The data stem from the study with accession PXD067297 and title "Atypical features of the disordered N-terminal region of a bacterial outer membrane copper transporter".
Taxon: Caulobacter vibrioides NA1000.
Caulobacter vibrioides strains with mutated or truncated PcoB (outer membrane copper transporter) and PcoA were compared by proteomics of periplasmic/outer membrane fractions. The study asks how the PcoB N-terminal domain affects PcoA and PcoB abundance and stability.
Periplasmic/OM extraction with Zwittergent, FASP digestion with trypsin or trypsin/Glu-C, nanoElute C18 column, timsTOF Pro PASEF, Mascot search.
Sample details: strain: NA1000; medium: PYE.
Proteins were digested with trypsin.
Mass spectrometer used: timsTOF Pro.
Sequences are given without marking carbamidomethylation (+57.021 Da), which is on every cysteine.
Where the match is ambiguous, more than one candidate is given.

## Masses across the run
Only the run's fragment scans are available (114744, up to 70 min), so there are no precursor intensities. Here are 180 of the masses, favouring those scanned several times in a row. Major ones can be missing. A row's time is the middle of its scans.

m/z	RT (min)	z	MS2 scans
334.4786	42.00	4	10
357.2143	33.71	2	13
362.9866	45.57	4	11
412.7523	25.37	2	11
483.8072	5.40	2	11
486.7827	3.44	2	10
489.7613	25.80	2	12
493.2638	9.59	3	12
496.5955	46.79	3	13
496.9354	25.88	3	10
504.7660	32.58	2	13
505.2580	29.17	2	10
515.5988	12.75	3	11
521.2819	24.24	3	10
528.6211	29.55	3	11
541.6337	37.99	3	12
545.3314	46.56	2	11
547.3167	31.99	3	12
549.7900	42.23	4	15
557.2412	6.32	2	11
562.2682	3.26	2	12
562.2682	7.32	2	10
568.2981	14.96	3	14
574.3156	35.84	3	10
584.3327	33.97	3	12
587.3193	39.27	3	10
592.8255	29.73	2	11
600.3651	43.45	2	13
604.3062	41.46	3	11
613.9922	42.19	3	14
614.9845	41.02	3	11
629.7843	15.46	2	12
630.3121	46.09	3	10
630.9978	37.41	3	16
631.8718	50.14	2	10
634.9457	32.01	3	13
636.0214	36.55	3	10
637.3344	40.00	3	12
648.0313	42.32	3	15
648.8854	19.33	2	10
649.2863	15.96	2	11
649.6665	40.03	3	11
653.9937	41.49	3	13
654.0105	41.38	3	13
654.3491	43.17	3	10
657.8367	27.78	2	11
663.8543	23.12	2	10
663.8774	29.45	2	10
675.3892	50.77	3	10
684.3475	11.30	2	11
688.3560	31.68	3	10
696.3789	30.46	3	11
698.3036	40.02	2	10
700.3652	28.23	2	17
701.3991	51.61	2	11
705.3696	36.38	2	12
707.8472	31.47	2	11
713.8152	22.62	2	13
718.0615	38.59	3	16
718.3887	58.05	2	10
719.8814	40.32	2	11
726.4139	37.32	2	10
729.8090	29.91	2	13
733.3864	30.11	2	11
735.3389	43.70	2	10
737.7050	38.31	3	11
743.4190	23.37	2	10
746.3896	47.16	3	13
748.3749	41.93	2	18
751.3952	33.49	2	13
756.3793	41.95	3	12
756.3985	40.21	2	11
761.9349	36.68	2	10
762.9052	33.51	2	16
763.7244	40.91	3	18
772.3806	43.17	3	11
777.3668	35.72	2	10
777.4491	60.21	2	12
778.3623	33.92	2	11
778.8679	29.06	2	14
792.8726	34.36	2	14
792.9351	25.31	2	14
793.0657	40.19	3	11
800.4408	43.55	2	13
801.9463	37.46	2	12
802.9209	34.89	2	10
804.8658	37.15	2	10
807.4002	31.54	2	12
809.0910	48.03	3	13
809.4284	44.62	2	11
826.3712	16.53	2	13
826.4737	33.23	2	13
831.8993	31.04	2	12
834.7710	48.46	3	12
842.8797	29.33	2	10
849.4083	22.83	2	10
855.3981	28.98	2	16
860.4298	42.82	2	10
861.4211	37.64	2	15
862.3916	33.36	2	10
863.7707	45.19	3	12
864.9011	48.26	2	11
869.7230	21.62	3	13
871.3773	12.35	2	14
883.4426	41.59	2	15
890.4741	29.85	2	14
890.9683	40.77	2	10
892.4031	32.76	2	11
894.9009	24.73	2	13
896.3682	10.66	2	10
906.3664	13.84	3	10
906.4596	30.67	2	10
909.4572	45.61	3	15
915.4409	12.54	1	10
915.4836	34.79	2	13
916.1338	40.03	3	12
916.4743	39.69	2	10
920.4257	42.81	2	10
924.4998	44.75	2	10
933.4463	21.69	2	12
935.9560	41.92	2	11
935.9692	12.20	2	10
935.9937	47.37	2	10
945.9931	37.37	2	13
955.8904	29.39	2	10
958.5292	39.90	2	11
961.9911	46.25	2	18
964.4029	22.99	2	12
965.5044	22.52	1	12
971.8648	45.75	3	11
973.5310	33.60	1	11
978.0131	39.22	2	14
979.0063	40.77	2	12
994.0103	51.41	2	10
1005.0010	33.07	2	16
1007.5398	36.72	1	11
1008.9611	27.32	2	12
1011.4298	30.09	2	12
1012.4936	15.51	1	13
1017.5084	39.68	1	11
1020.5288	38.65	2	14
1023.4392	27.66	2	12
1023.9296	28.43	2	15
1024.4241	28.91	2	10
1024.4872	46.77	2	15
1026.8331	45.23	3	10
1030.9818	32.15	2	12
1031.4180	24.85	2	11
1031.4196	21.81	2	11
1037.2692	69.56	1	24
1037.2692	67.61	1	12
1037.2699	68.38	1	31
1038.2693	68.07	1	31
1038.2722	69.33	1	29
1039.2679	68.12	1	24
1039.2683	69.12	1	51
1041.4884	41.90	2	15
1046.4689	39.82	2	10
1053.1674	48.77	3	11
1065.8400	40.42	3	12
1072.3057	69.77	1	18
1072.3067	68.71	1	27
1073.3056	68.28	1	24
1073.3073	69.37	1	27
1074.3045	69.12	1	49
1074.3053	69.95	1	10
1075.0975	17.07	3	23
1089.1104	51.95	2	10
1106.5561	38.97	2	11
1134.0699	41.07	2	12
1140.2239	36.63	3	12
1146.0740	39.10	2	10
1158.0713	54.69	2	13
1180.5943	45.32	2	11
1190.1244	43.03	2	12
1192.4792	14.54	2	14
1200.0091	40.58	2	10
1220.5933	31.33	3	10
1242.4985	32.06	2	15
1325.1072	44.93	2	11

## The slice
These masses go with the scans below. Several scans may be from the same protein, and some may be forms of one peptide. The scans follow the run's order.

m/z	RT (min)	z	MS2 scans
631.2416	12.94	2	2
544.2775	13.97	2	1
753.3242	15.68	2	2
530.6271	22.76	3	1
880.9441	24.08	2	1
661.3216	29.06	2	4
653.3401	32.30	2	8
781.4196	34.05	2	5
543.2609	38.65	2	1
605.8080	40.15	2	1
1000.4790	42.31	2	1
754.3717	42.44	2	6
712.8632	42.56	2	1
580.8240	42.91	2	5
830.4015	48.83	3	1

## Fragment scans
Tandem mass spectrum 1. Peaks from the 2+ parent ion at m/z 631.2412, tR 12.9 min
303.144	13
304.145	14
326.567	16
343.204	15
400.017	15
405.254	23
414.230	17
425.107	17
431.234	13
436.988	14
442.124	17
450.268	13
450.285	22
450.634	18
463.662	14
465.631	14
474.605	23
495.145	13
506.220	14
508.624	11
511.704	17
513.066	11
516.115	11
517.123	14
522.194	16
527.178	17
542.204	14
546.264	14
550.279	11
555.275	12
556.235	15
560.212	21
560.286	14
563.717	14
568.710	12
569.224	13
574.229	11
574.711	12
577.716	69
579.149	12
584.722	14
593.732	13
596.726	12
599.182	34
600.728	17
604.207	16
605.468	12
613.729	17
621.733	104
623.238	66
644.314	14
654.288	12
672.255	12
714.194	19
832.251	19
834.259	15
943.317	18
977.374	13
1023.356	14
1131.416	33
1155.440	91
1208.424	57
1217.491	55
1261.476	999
Possible peptides:
* YRIDDDQAGR plus an iron(III) ion in place of three protons (+52.911 Da), site not determined, 0.40
* something unlisted, 0.60
Protein: TonB-dependent outer membrane receptor (CCNA_01738, A0A0H3C848), if the peptide is right
Peak identities:
431.234  y(4)
599.182  y(5)
714.194  y(6)
303.144  b(2)-NH3
405.254  a(3)
1261.476  precursor

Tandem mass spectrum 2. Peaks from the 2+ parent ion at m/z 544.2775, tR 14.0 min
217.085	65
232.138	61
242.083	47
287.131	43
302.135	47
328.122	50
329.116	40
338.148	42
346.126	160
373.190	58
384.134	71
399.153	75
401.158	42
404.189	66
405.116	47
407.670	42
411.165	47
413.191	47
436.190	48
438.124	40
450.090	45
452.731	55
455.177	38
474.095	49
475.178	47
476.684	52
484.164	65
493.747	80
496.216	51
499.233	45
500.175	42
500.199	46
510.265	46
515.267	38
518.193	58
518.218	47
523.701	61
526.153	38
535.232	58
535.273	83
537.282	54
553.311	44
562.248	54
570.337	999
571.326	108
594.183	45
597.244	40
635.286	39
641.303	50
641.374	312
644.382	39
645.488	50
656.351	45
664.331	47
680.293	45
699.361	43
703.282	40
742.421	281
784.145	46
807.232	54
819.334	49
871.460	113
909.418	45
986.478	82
Possible peptides:
* TDETAPAAVGR, 0.90
Protein: Rieske (2Fe-2S) domain protein (CCNA_02613, A0A0H3CA82)
Peak identities:
232.138  y(2)
570.337  y(6)
641.374  y(7)
742.421  y(8)
871.460  y(9)
986.478  y(10)
493.747  y(10)^2
217.085  b(2)
346.126  b(3)
518.218  b(5)
553.311  y(6)-NH3
500.199  b(5)-H2O
597.244  b(6)-H2O
535.273  precursor-H2O^2
302.135  internal ETA

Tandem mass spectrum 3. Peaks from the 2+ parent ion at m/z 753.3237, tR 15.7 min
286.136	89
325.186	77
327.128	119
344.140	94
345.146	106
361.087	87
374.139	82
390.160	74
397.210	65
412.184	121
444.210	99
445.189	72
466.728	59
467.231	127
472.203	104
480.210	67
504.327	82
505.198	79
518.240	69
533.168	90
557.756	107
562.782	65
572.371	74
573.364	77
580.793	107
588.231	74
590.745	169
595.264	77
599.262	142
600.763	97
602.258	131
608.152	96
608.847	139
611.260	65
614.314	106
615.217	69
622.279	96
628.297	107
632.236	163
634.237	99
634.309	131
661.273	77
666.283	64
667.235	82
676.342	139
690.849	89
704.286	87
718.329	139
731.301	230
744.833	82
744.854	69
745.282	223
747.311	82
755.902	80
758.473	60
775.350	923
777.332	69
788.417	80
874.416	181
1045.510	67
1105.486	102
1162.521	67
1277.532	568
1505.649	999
Possible peptides:
* VEDGACVGGPCTGAR, 0.99
Protein: Rieske (2Fe-2S) domain protein (CCNA_02613, A0A0H3CA82)
Peak identities:
718.329  y(7)
775.350  y(8)
874.416  y(9)
1105.486  y(11)
1277.532  y(13)
344.140  b(3)
472.203  b(5)
632.236  b(6)
731.301  b(7)
444.210  a(5)
1505.649  precursor

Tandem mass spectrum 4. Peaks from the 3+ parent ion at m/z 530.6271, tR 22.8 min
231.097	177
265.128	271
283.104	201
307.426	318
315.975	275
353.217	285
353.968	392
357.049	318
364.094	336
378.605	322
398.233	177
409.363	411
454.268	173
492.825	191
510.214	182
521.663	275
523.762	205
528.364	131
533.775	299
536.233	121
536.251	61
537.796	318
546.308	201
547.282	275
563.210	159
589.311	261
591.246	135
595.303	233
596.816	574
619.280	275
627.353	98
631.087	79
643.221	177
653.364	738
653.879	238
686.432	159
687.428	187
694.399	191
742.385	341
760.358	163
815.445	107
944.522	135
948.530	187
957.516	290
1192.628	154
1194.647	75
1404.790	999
Possible peptides:
* ANVLTFEEGTPKRK, 0.90
Protein: TonB-dependent outer membrane receptor (CCNA_01738, A0A0H3C848)
Peak identities:
528.364  y(4)
686.432  y(6)
944.522  y(8)
1192.628  y(10)
596.816  y(10)^2
653.364  y(11)^2
1404.790  y(12)
398.233  b(4)

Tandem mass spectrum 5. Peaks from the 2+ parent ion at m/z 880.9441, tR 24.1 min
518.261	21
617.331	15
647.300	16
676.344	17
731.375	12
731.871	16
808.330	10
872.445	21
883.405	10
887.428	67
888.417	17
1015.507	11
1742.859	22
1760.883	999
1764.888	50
Possible peptides:
* EVAAFVEKPDQATAER, 0.90
Protein: mannose-1-phosphate guanylyltransferase (CCNA_03733, A0A0H3CDV9)
Peak identities:
887.428  y(8)
1015.507  y(9)
731.375  y(13)^2
518.261  b(5)
617.331  b(6)
872.445  precursor-NH3^2
1760.883  precursor
731.871  y(13)^2 13C

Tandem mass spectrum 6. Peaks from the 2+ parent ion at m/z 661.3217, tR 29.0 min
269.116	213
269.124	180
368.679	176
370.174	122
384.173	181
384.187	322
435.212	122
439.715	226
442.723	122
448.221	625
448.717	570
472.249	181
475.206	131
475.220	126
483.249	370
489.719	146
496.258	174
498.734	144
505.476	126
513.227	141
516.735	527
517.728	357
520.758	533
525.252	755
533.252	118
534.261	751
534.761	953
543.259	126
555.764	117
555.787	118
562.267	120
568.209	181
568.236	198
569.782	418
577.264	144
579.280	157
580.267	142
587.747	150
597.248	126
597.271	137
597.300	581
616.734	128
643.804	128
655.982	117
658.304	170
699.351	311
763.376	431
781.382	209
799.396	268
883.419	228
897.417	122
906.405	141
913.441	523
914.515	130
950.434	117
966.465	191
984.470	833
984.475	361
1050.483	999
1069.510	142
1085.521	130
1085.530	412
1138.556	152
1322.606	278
Possible peptides:
* TPANVNTTNATAF, 0.99
Protein: TonB-dependent outer membrane receptor (CCNA_01738, A0A0H3C848)
Peak identities:
384.187  b(4)
483.249  b(5)
597.300  b(6)
799.396  b(8)
913.441  b(9)
984.475  b(10)
1085.521  b(11)
580.267  b(6)-NH3
781.382  b(8)-H2O
966.465  b(10)-H2O
1138.556  b(12)-H2O

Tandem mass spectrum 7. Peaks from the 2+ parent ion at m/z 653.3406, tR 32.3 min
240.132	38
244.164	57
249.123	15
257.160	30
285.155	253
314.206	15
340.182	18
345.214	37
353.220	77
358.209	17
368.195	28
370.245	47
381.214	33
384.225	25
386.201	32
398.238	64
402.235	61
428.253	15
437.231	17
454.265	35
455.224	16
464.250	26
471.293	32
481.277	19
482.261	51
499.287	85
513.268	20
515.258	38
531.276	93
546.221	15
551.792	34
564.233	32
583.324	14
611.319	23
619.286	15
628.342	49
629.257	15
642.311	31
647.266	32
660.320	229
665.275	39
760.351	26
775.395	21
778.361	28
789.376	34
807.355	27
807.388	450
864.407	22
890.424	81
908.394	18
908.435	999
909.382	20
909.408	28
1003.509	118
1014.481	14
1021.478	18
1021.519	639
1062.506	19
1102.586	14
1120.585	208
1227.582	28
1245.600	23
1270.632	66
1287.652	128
Compared with scan 4, this peptide measures about 284.19 Da lighter. The peaks in common include that scan's b(4). Moved by the same mass: scan 4's y(4) to 244.164 (y(2) here), y(6) to 402.235 (y(4) here), y(8) to 660.320 (y(6) here), y(10) to 908.435 (y(8) here), y(12) to 1120.585 (y(10) here).
Possible peptides:
* ANVLTFEEGTPK, 0.99
Protein: TonB-dependent outer membrane receptor (CCNA_01738, A0A0H3C848)
Peak identities:
244.164  y(2)
345.214  y(3)
402.235  y(4)
531.276  y(5)
660.320  y(6)
807.388  y(7)
908.435  y(8)
1021.519  y(9)
1120.585  y(10)
285.155  b(3)
398.238  b(4)
499.287  b(5)
775.395  b(7)
1062.506  b(10)
384.225  y(4)-H2O
513.268  y(5)-H2O
642.311  y(6)-H2O
789.376  y(7)-H2O
890.424  y(8)-H2O
1003.509  y(9)-H2O
1102.586  y(10)-H2O
551.792  y(10)-H2O^2
381.214  b(4)-NH3
481.277  b(5)-H2O
482.261  b(5)-NH3
628.342  b(6)-H2O
257.160  a(3)
370.245  a(4)
471.293  a(5)
249.123  internal TF
314.206  internal VLT

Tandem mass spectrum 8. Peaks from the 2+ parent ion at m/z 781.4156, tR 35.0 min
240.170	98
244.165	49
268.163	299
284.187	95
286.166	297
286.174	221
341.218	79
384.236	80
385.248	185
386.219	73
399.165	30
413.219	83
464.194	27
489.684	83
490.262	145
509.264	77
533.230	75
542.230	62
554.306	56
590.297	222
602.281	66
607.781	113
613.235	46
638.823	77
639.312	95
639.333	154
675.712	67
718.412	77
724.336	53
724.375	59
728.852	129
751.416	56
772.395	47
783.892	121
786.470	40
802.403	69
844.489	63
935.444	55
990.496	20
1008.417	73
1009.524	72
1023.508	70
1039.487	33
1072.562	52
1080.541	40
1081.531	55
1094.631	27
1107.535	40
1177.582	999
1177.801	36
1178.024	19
Possible peptides:
* ITAVPGGEIYAVDTR, 0.90
Protein: Myo-inositol-hexaphosphate 3-phosphohydrolase (CCNA_01353, A0A0H3C7P7)
Peak identities:
490.262  y(4)
724.375  y(6)
1023.508  y(9)
1080.541  y(10)
1177.582  y(11)
638.823  y(12)^2
286.174  b(3)
385.248  b(4)
1072.562  b(11)
268.163  b(3)-H2O
772.395  precursor-H2O^2

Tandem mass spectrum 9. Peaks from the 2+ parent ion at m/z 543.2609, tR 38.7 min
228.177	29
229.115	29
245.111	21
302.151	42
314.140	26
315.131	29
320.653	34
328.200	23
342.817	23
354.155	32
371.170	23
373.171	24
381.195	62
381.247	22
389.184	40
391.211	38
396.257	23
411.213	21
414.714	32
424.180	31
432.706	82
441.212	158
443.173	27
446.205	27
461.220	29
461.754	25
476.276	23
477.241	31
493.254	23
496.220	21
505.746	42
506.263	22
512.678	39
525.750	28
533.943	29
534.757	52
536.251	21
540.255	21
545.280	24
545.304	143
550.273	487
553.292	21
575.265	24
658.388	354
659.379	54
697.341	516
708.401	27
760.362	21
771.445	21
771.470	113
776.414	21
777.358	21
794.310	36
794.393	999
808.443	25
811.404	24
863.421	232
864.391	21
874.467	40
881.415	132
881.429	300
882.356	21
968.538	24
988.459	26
Possible peptides:
* GFSPFGFNGR, 0.99
Protein: TonB-dependent outer membrane receptor (CCNA_01738, A0A0H3C848)
Peak identities:
493.254  y(4)
550.273  y(5)
697.341  y(6)
794.393  y(7)
881.429  y(8)
441.212  y(8)^2
389.184  b(4)
536.251  b(5)
777.358  y(7)-NH3
863.421  y(8)-H2O
864.391  y(8)-NH3
432.706  y(8)-NH3^2
505.746  y(9)-H2O^2
371.170  b(4)-H2O
575.265  b(6)-H2O
302.151  internal PFG

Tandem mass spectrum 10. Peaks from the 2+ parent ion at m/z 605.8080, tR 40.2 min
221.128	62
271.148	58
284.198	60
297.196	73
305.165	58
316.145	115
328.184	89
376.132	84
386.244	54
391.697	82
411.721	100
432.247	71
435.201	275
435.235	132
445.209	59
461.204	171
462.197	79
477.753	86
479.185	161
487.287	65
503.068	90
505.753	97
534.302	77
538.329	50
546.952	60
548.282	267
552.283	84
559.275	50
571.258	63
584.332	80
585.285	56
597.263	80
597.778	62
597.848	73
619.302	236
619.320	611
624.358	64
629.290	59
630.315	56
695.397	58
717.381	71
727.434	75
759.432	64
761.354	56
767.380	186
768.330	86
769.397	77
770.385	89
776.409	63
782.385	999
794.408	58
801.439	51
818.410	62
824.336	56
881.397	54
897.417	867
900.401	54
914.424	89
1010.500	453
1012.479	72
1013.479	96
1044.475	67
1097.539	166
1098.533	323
Possible peptides:
* ISLDYAIMER, 0.99
Protein: mannose-1-phosphate guanylyltransferase (CCNA_03733, A0A0H3CDV9)
Peak identities:
435.201  y(3)
548.282  y(4)
619.320  y(5)
782.385  y(6)
391.697  y(6)^2
897.417  y(7)
1010.500  y(8)
505.753  y(8)^2
1097.539  y(9)
776.409  b(7)
445.209  internal AIME

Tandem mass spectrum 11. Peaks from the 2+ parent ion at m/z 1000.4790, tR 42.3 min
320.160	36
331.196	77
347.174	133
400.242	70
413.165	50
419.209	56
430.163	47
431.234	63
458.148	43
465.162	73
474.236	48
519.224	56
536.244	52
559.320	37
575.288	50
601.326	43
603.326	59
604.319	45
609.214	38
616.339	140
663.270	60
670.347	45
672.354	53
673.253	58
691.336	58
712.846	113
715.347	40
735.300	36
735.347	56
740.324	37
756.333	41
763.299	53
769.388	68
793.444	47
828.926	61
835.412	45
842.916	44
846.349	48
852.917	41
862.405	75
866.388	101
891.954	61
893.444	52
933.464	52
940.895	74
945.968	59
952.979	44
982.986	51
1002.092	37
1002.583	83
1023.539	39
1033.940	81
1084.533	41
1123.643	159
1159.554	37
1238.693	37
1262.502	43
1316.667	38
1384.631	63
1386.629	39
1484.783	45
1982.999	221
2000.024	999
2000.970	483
Possible peptides:
* YDADPEADPVPTIVDINR, 0.60
* something unlisted, 0.40
Protein: Myo-inositol-hexaphosphate 3-phosphohydrolase (CCNA_01353, A0A0H3C7P7), if the peptide is right
Peak identities:
616.339  y(5)
1123.643  y(10)
1238.693  y(11)
465.162  b(4)
1384.631  b(13)
852.917  y(16)-NH3^2
673.253  b(6)-H2O

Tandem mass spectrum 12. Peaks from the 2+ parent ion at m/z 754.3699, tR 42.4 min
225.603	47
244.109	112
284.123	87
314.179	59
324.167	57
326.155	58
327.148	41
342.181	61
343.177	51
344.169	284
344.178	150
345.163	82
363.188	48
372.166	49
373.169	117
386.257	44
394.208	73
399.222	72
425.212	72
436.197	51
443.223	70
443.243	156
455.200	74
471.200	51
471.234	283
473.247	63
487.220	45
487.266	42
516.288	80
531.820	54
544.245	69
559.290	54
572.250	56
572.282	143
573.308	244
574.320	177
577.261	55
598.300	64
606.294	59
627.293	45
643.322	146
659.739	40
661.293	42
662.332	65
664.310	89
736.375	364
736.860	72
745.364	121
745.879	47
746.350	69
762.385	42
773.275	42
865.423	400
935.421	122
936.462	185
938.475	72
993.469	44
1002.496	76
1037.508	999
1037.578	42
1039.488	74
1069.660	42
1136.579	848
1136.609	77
Possible peptides:
* GAGWVTAEYGMLPR, 0.99
Protein: Ribonuclease PH (rph, B8GXP2)
Peak identities:
516.288  y(4)
573.308  y(5)
736.375  y(6)
865.423  y(7)
936.462  y(8)
1037.508  y(9)
1136.579  y(10)
372.166  b(4)
471.234  b(5)
572.282  b(6)
643.322  b(7)
935.421  b(9)
344.169  a(4)
443.243  a(5)
745.364  precursor-H2O^2
244.109  internal GW
343.177  internal GWV

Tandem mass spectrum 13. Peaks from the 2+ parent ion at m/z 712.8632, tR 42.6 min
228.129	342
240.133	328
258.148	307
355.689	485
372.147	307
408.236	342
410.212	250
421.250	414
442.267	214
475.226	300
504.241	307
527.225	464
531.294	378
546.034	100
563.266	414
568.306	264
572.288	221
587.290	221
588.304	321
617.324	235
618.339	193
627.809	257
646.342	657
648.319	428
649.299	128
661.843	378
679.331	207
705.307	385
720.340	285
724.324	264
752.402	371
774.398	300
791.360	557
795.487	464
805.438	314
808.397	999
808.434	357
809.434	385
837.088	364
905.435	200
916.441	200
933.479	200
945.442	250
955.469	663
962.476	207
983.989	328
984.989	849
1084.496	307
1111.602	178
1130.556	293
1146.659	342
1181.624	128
Possible peptides:
* LGGLEFYGLDGQR, 0.99
Protein: Myo-inositol-hexaphosphate 3-phosphohydrolase (CCNA_01353, A0A0H3C7P7)
Peak identities:
475.226  y(4)
588.304  y(5)
808.397  y(7)
955.469  y(8)
1084.496  y(9)
627.809  y(11)^2
617.324  b(6)
791.360  y(7)-NH3

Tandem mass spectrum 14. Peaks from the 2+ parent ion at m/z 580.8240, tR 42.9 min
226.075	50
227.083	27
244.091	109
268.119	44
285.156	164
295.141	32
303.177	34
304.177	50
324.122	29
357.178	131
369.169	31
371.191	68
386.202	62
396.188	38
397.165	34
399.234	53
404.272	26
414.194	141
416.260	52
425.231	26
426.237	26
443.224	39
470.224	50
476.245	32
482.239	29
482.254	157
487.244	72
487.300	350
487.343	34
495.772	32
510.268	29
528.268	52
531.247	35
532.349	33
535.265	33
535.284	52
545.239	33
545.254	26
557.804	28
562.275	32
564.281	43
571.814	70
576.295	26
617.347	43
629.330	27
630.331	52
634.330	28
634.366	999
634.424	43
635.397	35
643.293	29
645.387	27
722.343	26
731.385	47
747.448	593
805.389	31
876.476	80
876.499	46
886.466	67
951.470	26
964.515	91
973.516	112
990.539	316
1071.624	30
Possible peptides:
* GINELFALQR, 0.99
Protein: Ribonuclease PH (rph, B8GXP2)
Peak identities:
303.177  y(2)
416.260  y(3)
487.300  y(4)
634.366  y(5)
747.448  y(6)
876.499  y(7)
990.539  y(8)
495.772  y(8)^2
285.156  b(3)
414.194  b(4)
399.234  y(3)-NH3
617.347  y(5)-NH3
973.516  y(8)-NH3
396.188  b(4)-H2O
397.165  b(4)-NH3
386.202  a(4)
571.814  precursor-H2O^2
244.091  internal NE
357.178  internal INE

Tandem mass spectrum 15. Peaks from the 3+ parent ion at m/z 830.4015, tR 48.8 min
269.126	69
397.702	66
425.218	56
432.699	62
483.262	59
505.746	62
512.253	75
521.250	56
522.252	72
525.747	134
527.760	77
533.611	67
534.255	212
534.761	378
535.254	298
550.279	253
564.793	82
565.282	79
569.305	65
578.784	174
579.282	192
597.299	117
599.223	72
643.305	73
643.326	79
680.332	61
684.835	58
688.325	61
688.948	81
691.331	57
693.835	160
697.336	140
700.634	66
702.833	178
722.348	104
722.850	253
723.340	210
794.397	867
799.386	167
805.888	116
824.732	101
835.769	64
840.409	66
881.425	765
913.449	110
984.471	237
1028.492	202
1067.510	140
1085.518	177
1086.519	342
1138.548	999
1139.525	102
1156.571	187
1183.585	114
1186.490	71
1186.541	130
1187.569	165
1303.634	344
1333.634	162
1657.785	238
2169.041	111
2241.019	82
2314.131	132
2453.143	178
Against scan 6, this peptide measures about 1167.55 Da heavier. The peaks in common include scan 6's b(5), b(6), b(8), b(9), b(10) and b(11).
Possible peptides:
* TPANVNTTNATAFTGFSPFGFNGR, 0.99
Protein: TonB-dependent outer membrane receptor (CCNA_01738, A0A0H3C848)
Peak identities:
550.279  y(5)
697.336  y(6)
794.397  y(7)
397.702  y(7)^2
881.425  y(8)
1028.492  y(9)
1186.541  y(11)
1333.634  y(12)
702.833  y(13)^2
483.262  b(5)
597.299  b(6)
799.386  b(8)
913.449  b(9)
984.471  b(10)
1085.518  b(11)
1156.571  b(12)
1303.634  b(13)
432.699  y(8)-NH3^2
505.746  y(9)-H2O^2
534.255  y(10)-H2O^2
693.835  y(13)-H2O^2
579.282  b(6)-H2O
680.332  b(7)-H2O
1067.510  b(11)-H2O
1138.548  b(12)-H2O
1139.525  b(12)-NH3
2241.019  b(22)-NH3
569.305  a(6)
824.732  precursor-NH3^3

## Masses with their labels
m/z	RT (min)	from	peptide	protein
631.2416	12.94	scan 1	YRIDDDQAGR, carrying an iron(III) ion in place of three protons (+52.911 Da) at an undetermined site (only a guess)	TonB-dependent outer membrane receptor (A0A0H3C848), if the peptide is right
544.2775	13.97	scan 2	TDETAPAAVGR	Rieske (2Fe-2S) domain protein (A0A0H3CA82)
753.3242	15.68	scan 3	VEDGACVGGPCTGAR	Rieske (2Fe-2S) domain protein (A0A0H3CA82)
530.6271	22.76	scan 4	ANVLTFEEGTPKRK	TonB-dependent outer membrane receptor (A0A0H3C848)
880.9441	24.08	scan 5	EVAAFVEKPDQATAER	mannose-1-phosphate guanylyltransferase (A0A0H3CDV9)
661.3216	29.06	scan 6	TPANVNTTNATAF	TonB-dependent outer membrane receptor (A0A0H3C848)
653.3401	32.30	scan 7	ANVLTFEEGTPK	TonB-dependent outer membrane receptor (A0A0H3C848)
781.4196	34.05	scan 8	ITAVPGGEIYAVDTR	Myo-inositol-hexaphosphate 3-phosphohydrolase (A0A0H3C7P7)
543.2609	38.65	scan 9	GFSPFGFNGR	TonB-dependent outer membrane receptor (A0A0H3C848)
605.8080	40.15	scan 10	ISLDYAIMER	mannose-1-phosphate guanylyltransferase (A0A0H3CDV9)
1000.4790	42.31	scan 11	YDADPEADPVPTIVDINR (uncertain)	Myo-inositol-hexaphosphate 3-phosphohydrolase (A0A0H3C7P7), if the peptide is right
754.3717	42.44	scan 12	GAGWVTAEYGMLPR	rph
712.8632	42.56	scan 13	LGGLEFYGLDGQR	Myo-inositol-hexaphosphate 3-phosphohydrolase (A0A0H3C7P7)
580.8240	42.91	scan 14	GINELFALQR	rph
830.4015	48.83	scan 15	TPANVNTTNATAFTGFSPFGFNGR	TonB-dependent outer membrane receptor (A0A0H3C848)

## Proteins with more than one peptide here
- Scans 2 and 3: 2 peptides of Rieske (2Fe-2S) domain protein (CCNA_02613, A0A0H3CA82). These scans cover residues 2-12 and 96-110 of its 126 residues.
- Scans 4, 6, 7, 9 and 15: 5 peptides of TonB-dependent outer membrane receptor (CCNA_01738, A0A0H3C848). These scans cover residues 689-702 and 776-799 of its 809 residues. Scan 1 may belong here too.
- Scans 5 and 10: 2 peptides of mannose-1-phosphate guanylyltransferase (CCNA_03733, A0A0H3CDV9). These scans cover residues 170-185 and 247-256 of its 436 residues.
- Scans 8 and 13: 2 peptides of Myo-inositol-hexaphosphate 3-phosphohydrolase (CCNA_01353, A0A0H3C7P7). These scans cover residues 65-92 of its 675 residues. Scan 11 may belong here too.
- Scans 12 and 14: 2 peptides of Ribonuclease PH (rph, B8GXP2). These scans cover residues 55-68 and 224-233 of its 238 residues.